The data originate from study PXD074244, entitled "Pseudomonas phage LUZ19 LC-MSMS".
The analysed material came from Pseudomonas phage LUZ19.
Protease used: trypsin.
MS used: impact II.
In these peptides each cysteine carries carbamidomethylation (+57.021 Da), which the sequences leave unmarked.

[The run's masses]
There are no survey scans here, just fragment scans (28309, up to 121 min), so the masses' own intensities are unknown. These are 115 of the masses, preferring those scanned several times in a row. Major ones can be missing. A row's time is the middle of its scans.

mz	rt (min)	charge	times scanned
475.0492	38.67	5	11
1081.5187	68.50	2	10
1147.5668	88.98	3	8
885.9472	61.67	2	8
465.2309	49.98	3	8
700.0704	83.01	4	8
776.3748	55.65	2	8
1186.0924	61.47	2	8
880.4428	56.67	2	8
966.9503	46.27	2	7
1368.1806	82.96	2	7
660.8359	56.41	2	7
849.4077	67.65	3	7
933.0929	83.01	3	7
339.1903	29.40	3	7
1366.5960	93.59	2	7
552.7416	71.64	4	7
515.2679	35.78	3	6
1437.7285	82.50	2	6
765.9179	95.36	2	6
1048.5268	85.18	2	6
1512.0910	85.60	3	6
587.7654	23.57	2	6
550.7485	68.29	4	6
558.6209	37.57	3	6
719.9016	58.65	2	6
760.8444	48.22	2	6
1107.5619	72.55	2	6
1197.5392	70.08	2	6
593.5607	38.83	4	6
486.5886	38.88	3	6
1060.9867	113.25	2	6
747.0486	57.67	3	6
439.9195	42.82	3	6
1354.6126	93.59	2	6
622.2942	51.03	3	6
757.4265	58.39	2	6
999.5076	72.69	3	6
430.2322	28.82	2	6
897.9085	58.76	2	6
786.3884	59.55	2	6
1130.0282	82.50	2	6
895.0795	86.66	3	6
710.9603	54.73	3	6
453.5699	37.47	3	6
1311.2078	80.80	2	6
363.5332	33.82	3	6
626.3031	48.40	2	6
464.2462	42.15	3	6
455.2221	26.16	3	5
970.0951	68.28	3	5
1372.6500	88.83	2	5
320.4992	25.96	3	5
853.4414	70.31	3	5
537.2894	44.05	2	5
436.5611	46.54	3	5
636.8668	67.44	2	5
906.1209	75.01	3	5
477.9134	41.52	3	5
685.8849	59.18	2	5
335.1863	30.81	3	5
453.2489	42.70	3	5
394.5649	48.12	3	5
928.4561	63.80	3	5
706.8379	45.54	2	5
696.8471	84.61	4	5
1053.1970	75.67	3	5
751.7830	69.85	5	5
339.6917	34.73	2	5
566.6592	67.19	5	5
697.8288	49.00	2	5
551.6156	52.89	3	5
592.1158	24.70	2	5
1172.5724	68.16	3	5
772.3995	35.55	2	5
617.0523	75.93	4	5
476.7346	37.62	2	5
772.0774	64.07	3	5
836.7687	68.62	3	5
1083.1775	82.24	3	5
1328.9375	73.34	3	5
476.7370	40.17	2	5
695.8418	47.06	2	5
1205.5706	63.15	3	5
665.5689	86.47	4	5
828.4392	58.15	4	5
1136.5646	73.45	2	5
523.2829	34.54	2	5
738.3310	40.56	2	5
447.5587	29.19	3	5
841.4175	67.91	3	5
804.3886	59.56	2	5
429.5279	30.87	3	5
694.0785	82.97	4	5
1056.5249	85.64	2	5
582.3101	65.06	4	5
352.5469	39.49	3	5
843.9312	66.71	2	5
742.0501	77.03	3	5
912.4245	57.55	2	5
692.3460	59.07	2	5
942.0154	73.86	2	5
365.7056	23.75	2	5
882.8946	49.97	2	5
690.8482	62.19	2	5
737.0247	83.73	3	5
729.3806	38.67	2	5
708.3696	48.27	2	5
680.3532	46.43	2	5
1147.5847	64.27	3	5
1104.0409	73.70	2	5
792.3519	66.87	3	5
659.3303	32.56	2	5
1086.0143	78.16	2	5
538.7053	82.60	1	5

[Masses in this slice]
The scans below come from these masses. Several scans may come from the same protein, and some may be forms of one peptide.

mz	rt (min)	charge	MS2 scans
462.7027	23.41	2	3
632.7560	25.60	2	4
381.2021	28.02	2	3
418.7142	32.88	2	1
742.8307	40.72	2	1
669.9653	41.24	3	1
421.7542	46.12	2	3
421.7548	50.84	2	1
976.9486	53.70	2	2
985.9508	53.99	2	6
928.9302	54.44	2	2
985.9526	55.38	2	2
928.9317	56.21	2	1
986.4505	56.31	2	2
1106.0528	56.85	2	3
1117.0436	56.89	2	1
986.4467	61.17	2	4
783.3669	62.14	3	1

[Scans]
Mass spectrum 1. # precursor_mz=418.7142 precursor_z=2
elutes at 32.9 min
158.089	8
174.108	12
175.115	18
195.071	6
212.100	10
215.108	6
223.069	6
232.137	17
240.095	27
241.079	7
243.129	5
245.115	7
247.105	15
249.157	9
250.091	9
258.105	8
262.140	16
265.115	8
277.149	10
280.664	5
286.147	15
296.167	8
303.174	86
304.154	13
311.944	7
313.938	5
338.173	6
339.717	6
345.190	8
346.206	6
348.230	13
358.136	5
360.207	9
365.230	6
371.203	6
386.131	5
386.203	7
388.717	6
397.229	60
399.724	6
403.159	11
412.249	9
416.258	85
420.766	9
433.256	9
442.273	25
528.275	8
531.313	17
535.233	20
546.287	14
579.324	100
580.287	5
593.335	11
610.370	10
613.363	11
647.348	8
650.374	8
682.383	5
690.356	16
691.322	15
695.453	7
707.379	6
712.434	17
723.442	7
Assignments: y1-NH3 = 158.09 | y1 = 175.12 | y2-NH3 = 215.11 | y2 = 232.14 | b2-H2O = 240.10 | b2-NH3 = 241.08 | b2 = 258.11 | y3-NH3 = 286.15 | y3 = 303.17 | b3-H2O = 403.16 | y4 = 416.26 | y5 = 579.32 | y6-NH3 = 690.36 | y6 = 707.38
Peptide matches:
#1 EQYLAGR [99%]
Source protein: Phage particle protein (gp47, A9J7E3)

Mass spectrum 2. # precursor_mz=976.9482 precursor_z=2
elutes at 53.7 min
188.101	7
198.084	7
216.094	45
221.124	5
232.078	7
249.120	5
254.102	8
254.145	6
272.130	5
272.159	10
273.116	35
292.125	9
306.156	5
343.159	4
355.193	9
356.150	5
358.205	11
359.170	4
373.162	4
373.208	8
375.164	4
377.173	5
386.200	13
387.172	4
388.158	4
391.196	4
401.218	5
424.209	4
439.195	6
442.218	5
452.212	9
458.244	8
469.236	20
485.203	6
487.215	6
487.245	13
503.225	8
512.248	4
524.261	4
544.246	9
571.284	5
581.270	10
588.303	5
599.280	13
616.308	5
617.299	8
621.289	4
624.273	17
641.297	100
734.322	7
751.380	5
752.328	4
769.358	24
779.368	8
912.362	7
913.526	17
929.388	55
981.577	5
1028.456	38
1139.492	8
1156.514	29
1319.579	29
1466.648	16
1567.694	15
Assignments: a2 = 188.10 | b2-H2O = 198.08 | b2 = 216.09 | int TF = 249.12 | y2-NH3 = 272.13 | int TGL = 272.16 | b3 = 273.12 | int YQ = 292.13 | a4 = 358.21 | int TGLT = 373.21 | b4 = 386.20 | int YQV = 391.20 | int FYQ = 439.20 | b5-H2O = 469.24 | b5 = 487.25 | y5 = 544.25 | b6-H2O = 616.31 | b6-NH3 = 617.30 | y6-NH3 = 624.27 | y6 = 641.30 | y7-NH3 = 752.33 | y7 = 769.36 | b7-H2O = 779.37 | y8-NH3 = 912.36 | y8 = 929.39 | y9 = 1028.46 | y10-NH3 = 1139.49 | y10 = 1156.51 | y11 = 1319.58 | b13 = 1466.65 | b14 = 1567.69
Peptide matches:
#1 NTGLTFYQVCQPGTD[-18.0106]NR [60%]
#2 NTGLTFYQVCQPGT[-18.0106]DNR [30%]
Same sequence; the site is what is uncertain.
Source protein: Phage particle protein (gp47, A9J7E3)

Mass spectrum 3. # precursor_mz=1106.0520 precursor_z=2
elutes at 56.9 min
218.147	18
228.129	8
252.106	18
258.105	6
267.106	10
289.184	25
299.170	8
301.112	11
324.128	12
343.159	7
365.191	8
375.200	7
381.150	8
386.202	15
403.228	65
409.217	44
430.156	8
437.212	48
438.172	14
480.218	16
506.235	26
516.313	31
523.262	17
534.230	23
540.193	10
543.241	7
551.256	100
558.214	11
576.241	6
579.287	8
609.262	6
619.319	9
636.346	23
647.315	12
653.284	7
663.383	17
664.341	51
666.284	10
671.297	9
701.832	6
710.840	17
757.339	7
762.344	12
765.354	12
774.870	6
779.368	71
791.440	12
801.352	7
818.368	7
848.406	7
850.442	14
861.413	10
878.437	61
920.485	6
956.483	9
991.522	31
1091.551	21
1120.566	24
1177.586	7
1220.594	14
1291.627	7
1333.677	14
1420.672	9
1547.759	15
Assignments: y2 = 218.15 | y3 = 289.18 | int INA = 299.17 | int EGN = 301.11 | int GEH = 324.13 | int NID = 343.16 | int HNI = 365.19 | int FIN = 375.20 | int EHN = 381.15 | y4-NH3 = 386.20 | y4 = 403.23 | a4 = 409.22 | int EGNE = 430.16 | b4 = 437.21 | int GEHN = 438.17 | int HNID = 480.22 | y5 = 516.31 | a5 = 523.26 | b5-NH3 = 534.23 | b5 = 551.26 | a6 = 636.35 | b6-NH3 = 647.32 | y6 = 663.38 | b6 = 664.34 | b13-H2O²⁺ = 701.83 | b13²⁺ = 710.84 | b7-NH3 = 762.34 | b14²⁺ = 774.87 | b7 = 779.37 | y7 = 791.44 | b15²⁺ = 848.41 | a8 = 850.44 | b8-NH3 = 861.41 | b8 = 878.44 | y8 = 920.49 | y17²⁺ = 956.48 | b9 = 991.52 | y10 = 1091.55 | b10 = 1120.57 | b11 = 1177.59 | y11 = 1220.59 | b12 = 1291.63 | y12 = 1333.68 | b13 = 1420.67 | y14 = 1547.76
Peptide matches:
#1 LGEHNIDVLEGNEQFINAAK [99%]
Source protein: Trypsin (P00761, Sus scrofa), a common contaminant

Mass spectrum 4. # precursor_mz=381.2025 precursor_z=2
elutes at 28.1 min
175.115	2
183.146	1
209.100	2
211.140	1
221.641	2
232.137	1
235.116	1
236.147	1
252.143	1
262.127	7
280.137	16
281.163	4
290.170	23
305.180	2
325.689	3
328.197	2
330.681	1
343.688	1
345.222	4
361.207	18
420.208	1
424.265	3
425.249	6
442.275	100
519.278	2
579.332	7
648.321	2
Assignments: y3 = 305.18 | y4 = 420.21 | y5 = 519.28 | y6 = 648.32
Peptide matches:
#1 LEVDTGK [90%]
Source protein: Tail fibre protein (gp41, A9J7D2)

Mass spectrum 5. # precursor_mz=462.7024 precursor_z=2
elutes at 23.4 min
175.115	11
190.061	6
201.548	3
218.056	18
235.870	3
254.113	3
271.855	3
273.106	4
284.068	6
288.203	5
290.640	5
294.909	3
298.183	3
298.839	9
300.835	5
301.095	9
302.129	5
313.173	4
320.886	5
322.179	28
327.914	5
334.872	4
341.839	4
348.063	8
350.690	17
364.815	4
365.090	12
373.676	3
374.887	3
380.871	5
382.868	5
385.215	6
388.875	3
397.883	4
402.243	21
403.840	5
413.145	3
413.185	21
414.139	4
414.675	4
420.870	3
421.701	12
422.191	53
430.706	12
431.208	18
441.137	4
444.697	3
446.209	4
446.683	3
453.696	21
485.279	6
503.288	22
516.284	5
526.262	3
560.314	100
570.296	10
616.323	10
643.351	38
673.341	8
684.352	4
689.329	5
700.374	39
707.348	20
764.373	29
Assignments: y1 = 175.12 | a2 = 190.06 | b2 = 218.06 | y2 = 288.20 | b3-CH4SO = 301.10 | b3 = 365.09 | y7-H2O²⁺ = 373.68 | y3-NH3 = 385.22 | y3 = 402.24 | precursor-CH4SO²⁺ = 430.71 | precursor-H2O²⁺ = 453.70 | y4-H2O = 485.28 | y4 = 503.29 | y5 = 560.31 | y6-CH4SO = 643.35 | y6-H2O = 689.33 | y7-CH4SO = 700.37 | y6 = 707.35 | y7 = 764.37
Peptide matches:
#1 CGM[+15.9949]GTNLR [99%]
Source protein: Tail fibre protein (gp41, A9J7D2)

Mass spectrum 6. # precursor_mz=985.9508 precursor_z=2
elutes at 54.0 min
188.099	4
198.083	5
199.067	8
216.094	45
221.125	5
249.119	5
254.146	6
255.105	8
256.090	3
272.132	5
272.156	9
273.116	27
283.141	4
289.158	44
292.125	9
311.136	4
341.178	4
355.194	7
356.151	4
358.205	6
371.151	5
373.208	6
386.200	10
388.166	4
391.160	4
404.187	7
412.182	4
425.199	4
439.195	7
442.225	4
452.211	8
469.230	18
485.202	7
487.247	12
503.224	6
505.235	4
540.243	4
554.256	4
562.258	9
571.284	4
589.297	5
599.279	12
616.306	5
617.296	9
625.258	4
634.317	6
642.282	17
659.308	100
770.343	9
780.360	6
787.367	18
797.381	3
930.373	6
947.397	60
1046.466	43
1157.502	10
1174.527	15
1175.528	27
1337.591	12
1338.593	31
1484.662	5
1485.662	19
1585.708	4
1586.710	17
Assignments: b2 = 216.09 | b3-H2O = 255.11 | b3-NH3 = 256.09 | y2-NH3 = 272.13 | b3 = 273.12 | int QPG = 283.14 | y2 = 289.16 | int FY = 311.14 | a4 = 358.21 | int TGLT = 373.21 | b4 = 386.20 | int QVC = 388.17 | y3 = 404.19 | int FYQ = 439.20 | b5 = 487.25 | y4 = 505.24 | int TFYQ = 540.24 | y5 = 562.26 | b6-H2O = 616.31 | b6-NH3 = 617.30 | b6 = 634.32 | y6-NH3 = 642.28 | y6 = 659.31 | y7-NH3 = 770.34 | b7-NH3 = 780.36 | y7 = 787.37 | b7 = 797.38 | y8-NH3 = 930.37 | y8 = 947.40 | y9 = 1046.47 | y10-NH3 = 1157.50 | y10 = 1174.53 | y11 = 1337.59 | y12 = 1484.66 | y13 = 1585.71
Peptide matches:
#1 NTGLTFYQVCQPGTDNR [99%]
Source protein: Phage particle protein (gp47, A9J7E3)

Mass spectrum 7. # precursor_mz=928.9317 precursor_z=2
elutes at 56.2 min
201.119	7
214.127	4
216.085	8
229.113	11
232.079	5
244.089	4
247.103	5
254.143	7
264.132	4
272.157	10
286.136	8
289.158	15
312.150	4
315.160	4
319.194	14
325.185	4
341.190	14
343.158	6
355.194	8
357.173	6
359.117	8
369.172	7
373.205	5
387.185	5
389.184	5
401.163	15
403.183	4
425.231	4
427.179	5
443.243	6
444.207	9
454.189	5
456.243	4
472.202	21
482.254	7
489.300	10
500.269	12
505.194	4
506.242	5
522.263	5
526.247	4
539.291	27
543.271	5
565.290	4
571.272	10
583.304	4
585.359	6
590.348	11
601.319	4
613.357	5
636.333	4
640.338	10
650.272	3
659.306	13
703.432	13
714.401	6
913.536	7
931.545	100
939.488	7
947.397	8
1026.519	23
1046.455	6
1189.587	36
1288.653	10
Compared with scan 6, the neutral mass is about 114.04 Da lighter. Recurring here: scan 6's y2, y6, y8 and y9. Shifted by that mass: that scan's b4 to 272.16 (b3 here), b5 to 373.21 (b4 here).
Assignments: b3-H2O = 254.14 | b3 = 272.16 | y2 = 289.16 | b4-H2O = 355.19 | b4 = 373.21 | y6 = 659.31 | y8 = 947.40 | y9 = 1046.46
Peptide matches:
#1 TGLTFYQVCQPGTDNR [80%]
Source protein: Phage particle protein (gp47, A9J7E3), if the peptide is right

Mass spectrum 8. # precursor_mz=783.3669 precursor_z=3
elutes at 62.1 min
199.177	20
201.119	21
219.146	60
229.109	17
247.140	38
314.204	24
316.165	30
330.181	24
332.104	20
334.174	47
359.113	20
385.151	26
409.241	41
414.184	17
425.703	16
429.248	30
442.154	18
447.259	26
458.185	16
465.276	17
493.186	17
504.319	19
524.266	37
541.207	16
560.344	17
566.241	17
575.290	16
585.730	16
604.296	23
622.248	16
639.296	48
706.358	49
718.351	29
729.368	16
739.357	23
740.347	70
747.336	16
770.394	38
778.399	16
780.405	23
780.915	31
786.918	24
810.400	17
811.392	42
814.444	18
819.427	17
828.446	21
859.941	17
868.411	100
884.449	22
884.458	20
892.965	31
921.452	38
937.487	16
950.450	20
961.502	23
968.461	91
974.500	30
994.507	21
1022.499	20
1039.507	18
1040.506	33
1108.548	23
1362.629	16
Assignments: -
Peptide matches: not identified

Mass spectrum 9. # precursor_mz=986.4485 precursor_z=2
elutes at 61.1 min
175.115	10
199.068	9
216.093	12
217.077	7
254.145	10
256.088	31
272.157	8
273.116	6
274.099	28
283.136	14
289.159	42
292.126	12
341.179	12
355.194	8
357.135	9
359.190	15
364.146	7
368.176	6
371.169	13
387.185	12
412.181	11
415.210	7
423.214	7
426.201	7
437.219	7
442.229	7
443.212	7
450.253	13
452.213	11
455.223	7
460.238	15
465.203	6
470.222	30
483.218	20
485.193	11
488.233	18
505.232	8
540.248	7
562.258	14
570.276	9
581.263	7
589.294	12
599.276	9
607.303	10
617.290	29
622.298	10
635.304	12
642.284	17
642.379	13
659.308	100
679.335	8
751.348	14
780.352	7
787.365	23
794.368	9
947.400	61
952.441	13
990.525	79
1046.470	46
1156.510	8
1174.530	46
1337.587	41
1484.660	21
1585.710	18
Compared with scan 6, this peptide measures about 1.00 Da heavier. Recurring here: that scan's y6, y7, y8, y9, y10, y11, y12 and y13. Moved by the same mass: that scan's b4 to 387.19, b5 to 488.23, b6 to 635.30.
Assignments: b2-H2O = 199.07 | b3-H2O = 256.09 | b3 = 274.10 | y2 = 289.16 | int YQ = 292.13 | a4 = 359.19 | b4 = 387.19 | a5 = 460.24 | y8-H2O²⁺ = 465.20 | b5-H2O = 470.22 | b5 = 488.23 | y4 = 505.23 | int TFYQ = 540.25 | y5 = 562.26 | a6 = 607.30 | b6-H2O = 617.29 | b6 = 635.30 | y6-NH3 = 642.28 | y6 = 659.31 | b7-H2O = 780.35 | y7 = 787.37 | y8 = 947.40 | y9 = 1046.47 | y10-H2O = 1156.51 | y10 = 1174.53 | y11 = 1337.59 | y12 = 1484.66 | y13 = 1585.71
Peptide matches:
#1 N[+0.9840]TGLTFYQVCQPGTDNR [99%]
Source protein: Phage particle protein (gp47, A9J7E3)

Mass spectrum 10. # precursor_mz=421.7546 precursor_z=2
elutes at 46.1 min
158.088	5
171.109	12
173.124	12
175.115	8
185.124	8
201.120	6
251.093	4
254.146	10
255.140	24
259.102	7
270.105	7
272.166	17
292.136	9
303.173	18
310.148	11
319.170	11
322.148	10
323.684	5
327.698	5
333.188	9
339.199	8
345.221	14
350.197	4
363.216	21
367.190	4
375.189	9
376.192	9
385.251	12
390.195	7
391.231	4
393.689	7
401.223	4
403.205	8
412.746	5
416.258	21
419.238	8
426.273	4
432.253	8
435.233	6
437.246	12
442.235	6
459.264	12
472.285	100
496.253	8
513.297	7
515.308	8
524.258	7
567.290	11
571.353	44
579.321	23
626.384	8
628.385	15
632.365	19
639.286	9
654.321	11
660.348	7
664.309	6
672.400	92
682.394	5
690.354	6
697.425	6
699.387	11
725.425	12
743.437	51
Assignments: b2 = 171.11 | y1 = 175.12 | b3-H2O = 254.15 | y2-NH3 = 255.14 | y2 = 272.17 | y6-H2O²⁺ = 327.70 | y7-H2O²⁺ = 363.22 | y3 = 385.25 | precursor-H2O²⁺ = 412.75 | y4 = 472.29 | b6 = 571.35 | y6 = 672.40 | y7-H2O = 725.43 | y7 = 743.44
Peptide matches:
#1 VATVSLPR [85%]
Source protein: Trypsin (P00761, Sus scrofa), a common contaminant

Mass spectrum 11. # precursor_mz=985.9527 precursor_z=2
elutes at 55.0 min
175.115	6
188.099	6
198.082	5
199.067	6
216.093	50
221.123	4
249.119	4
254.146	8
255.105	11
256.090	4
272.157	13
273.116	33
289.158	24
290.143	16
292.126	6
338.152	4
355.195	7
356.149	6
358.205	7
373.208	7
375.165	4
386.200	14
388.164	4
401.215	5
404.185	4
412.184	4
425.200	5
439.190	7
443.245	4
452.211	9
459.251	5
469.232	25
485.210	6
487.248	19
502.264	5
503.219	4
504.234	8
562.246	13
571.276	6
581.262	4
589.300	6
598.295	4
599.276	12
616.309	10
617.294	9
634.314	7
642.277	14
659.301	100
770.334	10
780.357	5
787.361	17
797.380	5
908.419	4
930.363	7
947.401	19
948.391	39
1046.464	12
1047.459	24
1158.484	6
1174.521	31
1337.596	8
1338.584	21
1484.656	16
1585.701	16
The same precursor as scan 6. Shared peaks include scan 6's y6, y7, y8, y9, y10, y11, y12 and y13.
Assignments: y1 = 175.12 | a2 = 188.10 | b2-H2O = 198.08 | b2-NH3 = 199.07 | b2 = 216.09 | int TGL-H2O = 254.15 | b3-H2O = 255.11 | b3-NH3 = 256.09 | int TGL = 272.16 | b3 = 273.12 | y2 = 289.16 | int YQ = 292.13 | a4 = 358.21 | int TGLT = 373.21 | b4 = 386.20 | int QVC = 388.16 | y3 = 404.19 | int TFY = 412.18 | a5 = 459.25 | b5-H2O = 469.23 | b5 = 487.25 | y5 = 562.25 | b6-H2O = 616.31 | b6-NH3 = 617.29 | b6 = 634.31 | y6-NH3 = 642.28 | y6 = 659.30 | y7-NH3 = 770.33 | b7-NH3 = 780.36 | y7 = 787.36 | b7 = 797.38 | b8-NH3 = 908.42 | y8-NH3 = 930.36 | y8 = 947.40 | y9 = 1046.46 | y10 = 1174.52 | y11 = 1337.60 | y12 = 1484.66 | y13 = 1585.70
Peptide matches:
#1 NTGLTFYQVCQPGTDNR [99%]
Source protein: Phage particle protein (gp47, A9J7E3)

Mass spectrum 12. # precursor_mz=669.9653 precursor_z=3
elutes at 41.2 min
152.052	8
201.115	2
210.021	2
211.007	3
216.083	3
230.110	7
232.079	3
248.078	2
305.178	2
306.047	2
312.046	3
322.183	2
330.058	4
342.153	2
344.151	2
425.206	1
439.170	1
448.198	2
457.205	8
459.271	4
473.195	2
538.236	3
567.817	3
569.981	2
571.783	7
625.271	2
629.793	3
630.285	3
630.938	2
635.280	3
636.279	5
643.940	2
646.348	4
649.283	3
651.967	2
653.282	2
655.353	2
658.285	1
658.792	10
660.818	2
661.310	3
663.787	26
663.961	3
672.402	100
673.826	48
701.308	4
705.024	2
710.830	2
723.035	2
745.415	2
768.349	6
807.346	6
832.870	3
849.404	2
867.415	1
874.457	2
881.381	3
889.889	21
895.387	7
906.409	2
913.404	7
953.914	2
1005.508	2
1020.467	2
Assignments: b2 = 230.11 | y3 = 305.18 | b3 = 344.15 | b4 = 473.20 | y16³⁺ = 636.28 | precursor-H2O³⁺ = 663.96 | y12²⁺ = 710.83 | y13²⁺ = 768.35 | y14²⁺ = 832.87 | y15-NH3²⁺ = 881.38 | y15²⁺ = 889.89 | y16²⁺ = 953.91
Peptide matches:
#1 TQNEN[+0.9840]YTEEHLEVDTGK [55%]
Source protein: Tail fibre protein (gp41, A9J7D2), if the peptide is right

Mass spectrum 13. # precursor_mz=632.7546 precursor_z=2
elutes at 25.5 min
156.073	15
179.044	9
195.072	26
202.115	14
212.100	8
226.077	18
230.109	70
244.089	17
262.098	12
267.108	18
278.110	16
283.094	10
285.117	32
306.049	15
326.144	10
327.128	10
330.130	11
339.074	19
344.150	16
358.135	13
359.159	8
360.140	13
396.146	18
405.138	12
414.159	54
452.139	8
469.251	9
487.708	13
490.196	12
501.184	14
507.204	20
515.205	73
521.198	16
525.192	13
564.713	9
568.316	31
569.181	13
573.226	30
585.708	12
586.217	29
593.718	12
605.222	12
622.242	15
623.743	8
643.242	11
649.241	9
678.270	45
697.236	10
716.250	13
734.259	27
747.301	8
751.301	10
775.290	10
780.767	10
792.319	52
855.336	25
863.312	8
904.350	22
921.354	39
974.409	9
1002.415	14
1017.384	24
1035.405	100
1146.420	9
Assignments: a2 = 202.12 | b2-H2O = 212.10 | b2 = 230.11 | int NE = 244.09 | y2-H2O = 267.11 | int NY = 278.11 | y2 = 285.12 | b3-H2O = 326.14 | b3-NH3 = 327.13 | b3 = 344.15 | int NEN = 358.14 | int TEE = 360.14 | y3-H2O = 396.15 | y3 = 414.16 | y4 = 515.21 | int NENY = 521.20 | y9-H2O²⁺ = 573.23 | precursor-H2O²⁺ = 623.74 | y5 = 678.27 | y6-NH3 = 775.29 | y6 = 792.32 | y7 = 921.35 | y8-H2O = 1017.38 | y8 = 1035.41 | y9-NH3 = 1146.42
Peptide matches:
#1 TQNENYTEEH [99%]
Source protein: Tail fibre protein (gp41, A9J7D2)

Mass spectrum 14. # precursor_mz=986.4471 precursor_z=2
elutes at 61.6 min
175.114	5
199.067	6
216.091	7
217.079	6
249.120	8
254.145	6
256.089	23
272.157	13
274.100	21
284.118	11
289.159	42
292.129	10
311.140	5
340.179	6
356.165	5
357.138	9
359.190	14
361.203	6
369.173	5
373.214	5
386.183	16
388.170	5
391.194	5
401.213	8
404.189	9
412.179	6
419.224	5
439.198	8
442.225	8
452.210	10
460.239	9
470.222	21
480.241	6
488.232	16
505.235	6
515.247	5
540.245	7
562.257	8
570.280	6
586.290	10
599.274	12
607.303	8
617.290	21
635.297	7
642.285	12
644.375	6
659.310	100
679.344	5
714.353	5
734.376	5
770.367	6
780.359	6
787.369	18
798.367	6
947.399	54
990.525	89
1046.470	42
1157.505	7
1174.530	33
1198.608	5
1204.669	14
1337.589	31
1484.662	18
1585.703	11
The same precursor as scan 9. Recurring here: that scan's y6, y7, y8, y9, y10, y11, y12 and y13.
Assignments: b2 = 217.08 | b3-H2O = 256.09 | b3 = 274.10 | y2 = 289.16 | int YQ = 292.13 | int FY = 311.14 | b4-H2O = 369.17 | y3-H2O = 386.18 | int YQV = 391.19 | y3 = 404.19 | int FYQ = 439.20 | a5 = 460.24 | b5-H2O = 470.22 | b5 = 488.23 | y4 = 505.24 | int TFYQ = 540.25 | y5 = 562.26 | a6 = 607.30 | b6-H2O = 617.29 | b6 = 635.30 | y6-NH3 = 642.29 | y6 = 659.31 | a7 = 770.37 | b7-H2O = 780.36 | y7 = 787.37 | b7 = 798.37 | y8 = 947.40 | y9 = 1046.47 | y10-NH3 = 1157.51 | y10 = 1174.53 | y11 = 1337.59 | y12 = 1484.66 | y13 = 1585.70
Peptide matches:
#1 N[+0.9840]TGLTFYQVCQPGTDNR [99%]
Source protein: Phage particle protein (gp47, A9J7E3)

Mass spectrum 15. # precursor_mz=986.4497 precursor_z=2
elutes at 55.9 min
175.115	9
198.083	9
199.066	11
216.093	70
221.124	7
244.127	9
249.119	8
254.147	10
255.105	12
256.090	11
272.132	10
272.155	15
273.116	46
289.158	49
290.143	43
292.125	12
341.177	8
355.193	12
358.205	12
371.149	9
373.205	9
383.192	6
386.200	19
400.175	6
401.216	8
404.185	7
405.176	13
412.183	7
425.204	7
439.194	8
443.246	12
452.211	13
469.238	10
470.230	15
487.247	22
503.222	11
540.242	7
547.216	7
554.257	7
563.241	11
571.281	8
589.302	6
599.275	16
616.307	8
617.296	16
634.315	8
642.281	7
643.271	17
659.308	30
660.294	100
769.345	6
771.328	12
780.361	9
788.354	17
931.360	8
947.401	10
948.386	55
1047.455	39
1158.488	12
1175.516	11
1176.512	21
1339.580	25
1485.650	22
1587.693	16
Relative to scan 11, the neutral mass is about 0.99 Da heavier. The peaks in common include that scan's b3, b4, b5 and b6. Moved by the same mass: scan 11's y3 to 405.18, y5 to 563.24, y6 to 660.29, y7 to 788.35, y8 to 948.39.
Assignments: b3-H2O = 255.11 | b3-NH3 = 256.09 | b3 = 273.12 | y2 = 290.14 | int TGLT = 373.21 | b4 = 386.20 | y3 = 405.18 | int TFY = 412.18 | int FYQ = 439.19 | b5-H2O = 469.24 | b5-NH3 = 470.23 | b5 = 487.25 | int TFYQ = 540.24 | y5 = 563.24 | b6-H2O = 616.31 | b6-NH3 = 617.30 | b6 = 634.32 | y6-H2O = 642.28 | y6-NH3 = 643.27 | y6 = 660.29 | y7-NH3 = 771.33 | b7-NH3 = 780.36 | y7 = 788.35 | y8-NH3 = 931.36 | y8 = 948.39 | y9 = 1047.46 | y10-NH3 = 1158.49 | y10 = 1175.52 | y12 = 1485.65
Peptide matches:
#1 NTGLTFYQVCQPGTDN[+0.9840]R [80%]
Source protein: Phage particle protein (gp47, A9J7E3), if the peptide is right

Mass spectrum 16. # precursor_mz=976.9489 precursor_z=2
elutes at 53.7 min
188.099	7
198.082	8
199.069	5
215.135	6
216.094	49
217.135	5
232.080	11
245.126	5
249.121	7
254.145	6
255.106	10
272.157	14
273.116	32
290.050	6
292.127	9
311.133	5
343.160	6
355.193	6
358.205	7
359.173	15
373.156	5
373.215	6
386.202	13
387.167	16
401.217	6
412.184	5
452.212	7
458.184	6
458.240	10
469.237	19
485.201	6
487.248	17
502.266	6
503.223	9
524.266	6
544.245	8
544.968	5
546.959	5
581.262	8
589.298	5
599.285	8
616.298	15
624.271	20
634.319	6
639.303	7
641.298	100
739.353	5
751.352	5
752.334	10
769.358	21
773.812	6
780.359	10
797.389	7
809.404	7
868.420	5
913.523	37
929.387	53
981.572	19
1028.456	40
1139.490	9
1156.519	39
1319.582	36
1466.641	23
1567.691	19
Against scan 6, the neutral mass is about 18.00 Da lighter. The peaks in common include scan 6's b2, b3, b4, b5, b6 and b7. Moved by the same mass: that scan's y5 to 544.25, y6 to 641.30, y7 to 769.36, y8 to 929.39, y9 to 1028.46.
Assignments: b2-NH3 = 199.07 | b2 = 216.09 | a3 = 245.13 | int TF = 249.12 | b3-H2O = 255.11 | int TGL = 272.16 | b3 = 273.12 | int YQ = 292.13 | a4 = 358.21 | b4 = 386.20 | int TFY = 412.18 | b5-H2O = 469.24 | b5 = 487.25 | y5 = 544.25 | b6-H2O = 616.30 | y6-NH3 = 624.27 | b6 = 634.32 | y6 = 641.30 | y7-H2O = 751.35 | y7-NH3 = 752.33 | y7 = 769.36 | b7-NH3 = 780.36 | b7 = 797.39 | y8 = 929.39 | y9 = 1028.46 | y10-NH3 = 1139.49 | y10 = 1156.52 | y11 = 1319.58 | y12 = 1466.64
Peptide matches:
#1 NTGLTFYQVCQPGTD[-18.0106]NR [55%]
#2 NTGLTFYQVCQPGT[-18.0106]DNR [30%]
Same sequence; the site is what is uncertain.
Source protein: Phage particle protein (gp47, A9J7E3)

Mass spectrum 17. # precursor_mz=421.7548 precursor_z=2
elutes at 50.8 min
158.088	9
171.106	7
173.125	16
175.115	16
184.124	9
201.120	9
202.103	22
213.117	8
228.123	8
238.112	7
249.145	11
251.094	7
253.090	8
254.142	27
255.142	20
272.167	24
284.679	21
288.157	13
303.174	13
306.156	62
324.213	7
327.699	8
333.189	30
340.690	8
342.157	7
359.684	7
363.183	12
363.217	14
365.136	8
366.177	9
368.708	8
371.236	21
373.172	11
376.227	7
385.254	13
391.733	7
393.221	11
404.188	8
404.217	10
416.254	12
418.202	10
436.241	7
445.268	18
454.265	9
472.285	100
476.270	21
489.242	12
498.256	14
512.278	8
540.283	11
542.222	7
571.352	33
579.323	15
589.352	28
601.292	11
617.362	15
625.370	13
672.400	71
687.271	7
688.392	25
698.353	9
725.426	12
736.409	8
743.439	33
Same precursor as scan 10, but 5 min later. The peaks in common include scan 10's y1, y2, y3, y4, y6 and y7.
Assignments: y1 = 175.12 | y2-NH3 = 255.14 | y2 = 272.17 | y6-H2O²⁺ = 327.70 | y7-H2O²⁺ = 363.22 | y3 = 385.25 | y4 = 472.29 | y6 = 672.40 | y7-H2O = 725.43 | y7 = 743.44
Peptide matches:
#1 VATVSLPR [90%]
Source protein: Trypsin (P00761, Sus scrofa), a common contaminant

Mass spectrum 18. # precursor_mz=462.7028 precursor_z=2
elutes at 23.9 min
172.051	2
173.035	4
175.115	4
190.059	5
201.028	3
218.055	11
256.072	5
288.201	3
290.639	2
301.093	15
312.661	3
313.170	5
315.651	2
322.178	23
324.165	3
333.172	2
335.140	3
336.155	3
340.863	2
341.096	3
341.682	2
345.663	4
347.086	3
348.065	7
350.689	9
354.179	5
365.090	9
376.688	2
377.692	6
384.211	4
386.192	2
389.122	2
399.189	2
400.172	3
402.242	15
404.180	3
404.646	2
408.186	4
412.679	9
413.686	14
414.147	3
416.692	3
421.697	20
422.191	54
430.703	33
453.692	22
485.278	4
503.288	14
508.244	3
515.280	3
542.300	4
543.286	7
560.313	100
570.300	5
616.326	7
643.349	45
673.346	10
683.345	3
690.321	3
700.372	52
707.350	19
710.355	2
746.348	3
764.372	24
The same precursor as scan 5. Shared peaks include that scan's b3, y1, y2, y3, y4, y5, y6 and y7.
Assignments: y1 = 175.12 | b2 = 218.06 | y2 = 288.20 | b3-CH4SO = 301.09 | y6-CH4SO²⁺ = 322.18 | y6-NH3²⁺ = 345.66 | b3-H2O = 347.09 | y6²⁺ = 354.18 | b3 = 365.09 | y3 = 402.24 | precursor-CH4SO²⁺ = 430.70 | precursor-H2O²⁺ = 453.69 | y4-H2O = 485.28 | y4 = 503.29 | y5-H2O = 542.30 | y5-NH3 = 543.29 | y5 = 560.31 | y6-CH4SO = 643.35 | y6-NH3 = 690.32 | y7-CH4SO = 700.37 | y6 = 707.35 | y7-H2O = 746.35 | y7 = 764.37
Peptide matches:
#1 CGM[+15.9949]GTNLR [99%]
Source protein: Tail fibre protein (gp41, A9J7D2)

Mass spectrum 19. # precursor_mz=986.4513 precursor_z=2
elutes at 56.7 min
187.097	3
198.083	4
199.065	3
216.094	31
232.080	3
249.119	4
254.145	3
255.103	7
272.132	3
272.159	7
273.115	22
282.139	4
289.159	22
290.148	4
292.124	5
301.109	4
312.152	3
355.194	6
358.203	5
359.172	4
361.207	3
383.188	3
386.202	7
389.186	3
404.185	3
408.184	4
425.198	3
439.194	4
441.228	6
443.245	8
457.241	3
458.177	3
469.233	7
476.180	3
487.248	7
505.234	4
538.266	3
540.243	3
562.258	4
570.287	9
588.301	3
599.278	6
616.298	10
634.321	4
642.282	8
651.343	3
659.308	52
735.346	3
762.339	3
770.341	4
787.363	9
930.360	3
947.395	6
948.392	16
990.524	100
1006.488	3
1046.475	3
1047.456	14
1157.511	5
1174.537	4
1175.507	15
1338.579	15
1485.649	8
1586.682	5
Same precursor as scan 9, but 4 min earlier. A modification may sit on another residue here, which would move the fragments between the two sites. The peaks in common include that scan's y2, y4, y5, y6, y7, y8 and y9.
Assignments: b2 = 216.09 | y2-NH3 = 272.13 | int TGL = 272.16 | b3 = 273.12 | y2 = 289.16 | b4 = 386.20 | y3 = 404.19 | b5-H2O = 469.23 | b5 = 487.25 | y4 = 505.23 | y5 = 562.26 | b6-H2O = 616.30 | b6 = 634.32 | y6-NH3 = 642.28 | y6 = 659.31 | y7-NH3 = 770.34 | y7 = 787.36 | y8-NH3 = 930.36 | y8 = 947.40 | y9 = 1046.48 | y10-H2O = 1157.51 | y10 = 1175.51 | y11 = 1338.58 | y12 = 1485.65 | y13 = 1586.68
Peptide matches:
#1 NTGLTFYQ[+0.9840]VCQPGTDNR [85%]
#2 NTGLTFYQVCQ[+0.9840]PGTDNR [5%]
Same sequence; the site is what is uncertain.
Source protein: Phage particle protein (gp47, A9J7E3)

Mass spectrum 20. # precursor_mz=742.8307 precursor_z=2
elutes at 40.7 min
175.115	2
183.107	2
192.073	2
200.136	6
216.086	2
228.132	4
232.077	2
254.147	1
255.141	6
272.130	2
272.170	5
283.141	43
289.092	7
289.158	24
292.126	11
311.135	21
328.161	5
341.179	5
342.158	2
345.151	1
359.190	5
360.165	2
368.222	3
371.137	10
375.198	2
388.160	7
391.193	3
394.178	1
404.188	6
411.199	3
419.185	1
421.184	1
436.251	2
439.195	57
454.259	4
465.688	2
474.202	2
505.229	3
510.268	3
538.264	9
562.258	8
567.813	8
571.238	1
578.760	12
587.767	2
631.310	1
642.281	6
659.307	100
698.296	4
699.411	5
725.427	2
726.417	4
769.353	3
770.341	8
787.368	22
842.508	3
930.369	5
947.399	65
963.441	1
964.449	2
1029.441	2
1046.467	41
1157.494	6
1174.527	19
Compared with scan 6, the neutral mass is about 486.24 Da lighter. Recurring here: scan 6's y3, y4, y5, y6, y7, y8, y9 and y10. Shifted by that mass: scan 6's b7 to 311.14 (b2 here).
Assignments: int QV = 228.13 | a2 = 283.14 | y2 = 289.16 | b2 = 311.14 | int YQV = 391.19 | y3 = 404.19 | a3 = 411.20 | b3-H2O = 421.18 | b3 = 439.20 | y8-NH3²⁺ = 465.69 | y8²⁺ = 474.20 | y4 = 505.23 | a4 = 510.27 | b4 = 538.26 | y5 = 562.26 | y10-H2O²⁺ = 578.76 | y10²⁺ = 587.77 | y6-NH3 = 642.28 | y6 = 659.31 | b5 = 698.30 | y7-H2O = 769.35 | y7-NH3 = 770.34 | y7 = 787.37 | y8-NH3 = 930.37 | y8 = 947.40 | y9-NH3 = 1029.44 | y9 = 1046.47 | y10-NH3 = 1157.49 | y10 = 1174.53
Peptide matches:
#1 FYQVCQPGTDNR [99%]
Source protein: Phage particle protein (gp47, A9J7E3)

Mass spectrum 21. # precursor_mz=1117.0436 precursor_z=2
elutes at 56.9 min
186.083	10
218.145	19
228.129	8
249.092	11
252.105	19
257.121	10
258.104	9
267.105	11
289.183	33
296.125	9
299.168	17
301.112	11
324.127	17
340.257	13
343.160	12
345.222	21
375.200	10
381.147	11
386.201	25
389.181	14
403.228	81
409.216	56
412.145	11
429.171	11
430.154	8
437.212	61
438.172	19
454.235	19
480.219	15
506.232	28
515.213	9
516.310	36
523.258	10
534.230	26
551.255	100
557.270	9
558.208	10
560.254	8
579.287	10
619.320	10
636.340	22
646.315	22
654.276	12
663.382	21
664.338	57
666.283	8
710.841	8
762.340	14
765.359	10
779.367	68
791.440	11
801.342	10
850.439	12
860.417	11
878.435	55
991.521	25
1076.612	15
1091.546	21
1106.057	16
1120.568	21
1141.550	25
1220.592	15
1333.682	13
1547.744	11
Assignments: -
Peptide matches: none found

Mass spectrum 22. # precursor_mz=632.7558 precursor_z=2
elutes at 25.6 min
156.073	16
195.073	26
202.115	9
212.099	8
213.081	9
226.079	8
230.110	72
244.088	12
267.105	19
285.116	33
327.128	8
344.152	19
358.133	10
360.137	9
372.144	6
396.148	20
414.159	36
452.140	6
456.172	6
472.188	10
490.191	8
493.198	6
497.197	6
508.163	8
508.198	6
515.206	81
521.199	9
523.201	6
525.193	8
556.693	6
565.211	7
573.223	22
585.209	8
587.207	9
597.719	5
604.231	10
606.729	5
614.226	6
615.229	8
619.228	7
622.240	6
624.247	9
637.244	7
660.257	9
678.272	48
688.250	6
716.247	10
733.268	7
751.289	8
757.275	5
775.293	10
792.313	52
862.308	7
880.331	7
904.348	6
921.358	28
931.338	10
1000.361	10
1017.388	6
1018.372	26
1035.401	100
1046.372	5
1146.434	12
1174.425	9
Same precursor as scan 13 and at about the same time. Recurring here: that scan's b3, y2, y3, y4, y5, y6, y7 and y8.
Assignments: y1 = 156.07 | a2 = 202.12 | b2-H2O = 212.10 | b2 = 230.11 | y2-H2O = 267.11 | y2 = 285.12 | b3-NH3 = 327.13 | b3 = 344.15 | int NEN = 358.13 | int TEE = 360.14 | y3-H2O = 396.15 | y3 = 414.16 | b4-NH3 = 456.17 | y4-H2O = 497.20 | int ENYT = 508.20 | y4 = 515.21 | int NENY = 521.20 | int YTEE = 523.20 | y9-H2O²⁺ = 573.22 | precursor-NH3²⁺ = 624.25 | y5-H2O = 660.26 | y5 = 678.27 | b6-NH3 = 733.27 | y6-NH3 = 775.29 | y6 = 792.31 | y7-NH3 = 904.35 | y7 = 921.36 | y8-H2O = 1017.39 | y8-NH3 = 1018.37 | y8 = 1035.40 | y9-NH3 = 1146.43
Peptide matches:
#1 TQNENYTEEH [99%]
Source protein: Tail fibre protein (gp41, A9J7D2)

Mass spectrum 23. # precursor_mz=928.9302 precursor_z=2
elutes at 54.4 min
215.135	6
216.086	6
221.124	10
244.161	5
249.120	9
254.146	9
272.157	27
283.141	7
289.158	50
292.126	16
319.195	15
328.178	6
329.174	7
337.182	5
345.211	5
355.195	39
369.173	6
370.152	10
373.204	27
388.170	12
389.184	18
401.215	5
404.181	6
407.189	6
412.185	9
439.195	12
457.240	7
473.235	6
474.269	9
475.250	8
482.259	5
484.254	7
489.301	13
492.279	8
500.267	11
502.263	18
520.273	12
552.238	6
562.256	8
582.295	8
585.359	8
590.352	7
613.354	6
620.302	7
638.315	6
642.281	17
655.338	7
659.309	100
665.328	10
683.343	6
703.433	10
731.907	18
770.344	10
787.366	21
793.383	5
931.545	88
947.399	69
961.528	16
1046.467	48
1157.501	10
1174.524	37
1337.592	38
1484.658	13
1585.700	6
Against scan 6, the neutral mass is about 114.04 Da lighter. Recurring here: that scan's y6, y7, y8, y9, y10, y11, y12 and y13. Shifted by that mass: that scan's b4 to 272.16 (b3 here), b5 to 373.20 (b4 here), b6 to 520.27 (b5 here), b7 to 683.34 (b6 here).
Assignments: a3 = 244.16 | b3-H2O = 254.15 | b3 = 272.16 | int QPG = 283.14 | y2 = 289.16 | int YQ = 292.13 | a4 = 345.21 | b4-H2O = 355.20 | b4 = 373.20 | y3 = 404.18 | int TFY = 412.19 | int FYQ = 439.20 | a5 = 492.28 | b5-H2O = 502.26 | b5 = 520.27 | y5 = 562.26 | y6-NH3 = 642.28 | a6 = 655.34 | y6 = 659.31 | b6-H2O = 665.33 | b6 = 683.34 | y7-NH3 = 770.34 | y7 = 787.37 | b7-H2O = 793.38 | y8 = 947.40 | y9 = 1046.47 | y10-NH3 = 1157.50 | y10 = 1174.52 | y11 = 1337.59 | y12 = 1484.66 | y13 = 1585.70
Peptide matches:
#1 TGLTFYQVCQPGTDNR [99%]
Source protein: Phage particle protein (gp47, A9J7E3)

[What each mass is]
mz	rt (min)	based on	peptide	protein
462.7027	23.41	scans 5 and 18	CGM[+15.9949]GTNLR	gp41
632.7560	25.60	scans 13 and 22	TQNENYTEEH	gp41
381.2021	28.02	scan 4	LEVDTGK	gp41
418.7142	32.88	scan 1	EQYLAGR	gp47
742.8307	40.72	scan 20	FYQVCQPGTDNR	gp47
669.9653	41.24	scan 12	TQNEN[+0.9840]YTEEHLEVDTGK (uncertain)	gp41, if the peptide is right
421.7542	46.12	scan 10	VATVSLPR	Trypsin (P00761) of Sus scrofa, a contaminant
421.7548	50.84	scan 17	VATVSLPR	Trypsin (P00761) of Sus scrofa, a contaminant
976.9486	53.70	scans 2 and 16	NTGLTFYQVCQPGTD[-18.0106]NR (site uncertain)	gp47
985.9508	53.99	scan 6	NTGLTFYQVCQPGTDNR	gp47
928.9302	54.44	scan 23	TGLTFYQVCQPGTDNR	gp47
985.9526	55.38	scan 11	NTGLTFYQVCQPGTDNR	gp47
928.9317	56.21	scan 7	TGLTFYQVCQPGTDNR (uncertain)	gp47, if the peptide is right
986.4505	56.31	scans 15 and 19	NTGLTFYQ[+0.9840]VCQPGTDNR (site uncertain)	gp47
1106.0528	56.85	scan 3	LGEHNIDVLEGNEQFINAAK	Trypsin (P00761) of Sus scrofa, a contaminant
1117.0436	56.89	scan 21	not assigned	-
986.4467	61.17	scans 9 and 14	N[+0.9840]TGLTFYQVCQPGTDNR	gp47
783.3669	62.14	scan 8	not assigned	-

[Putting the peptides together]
- Scans 1, 2, 6, 9, 11, 14, 16, 19, 20 and 23: 4 peptides of Phage particle protein (gp47, A9J7E3). These scans cover residues 6-29 of its 104 residues. Scans 7 and 15 may belong here too.
- Scans 3, 10 and 17: 2 peptides of Trypsin (P00761, Sus scrofa), a common contaminant. These scans cover residues 58-77 and 108-115 of its 231 residues.
- Scans 4, 5, 13, 18 and 22: 3 peptides of Tail fibre protein (gp41, A9J7D2). These scans cover residues 161-177 and 185-192 of its 201 residues. Scan 12 may belong here too.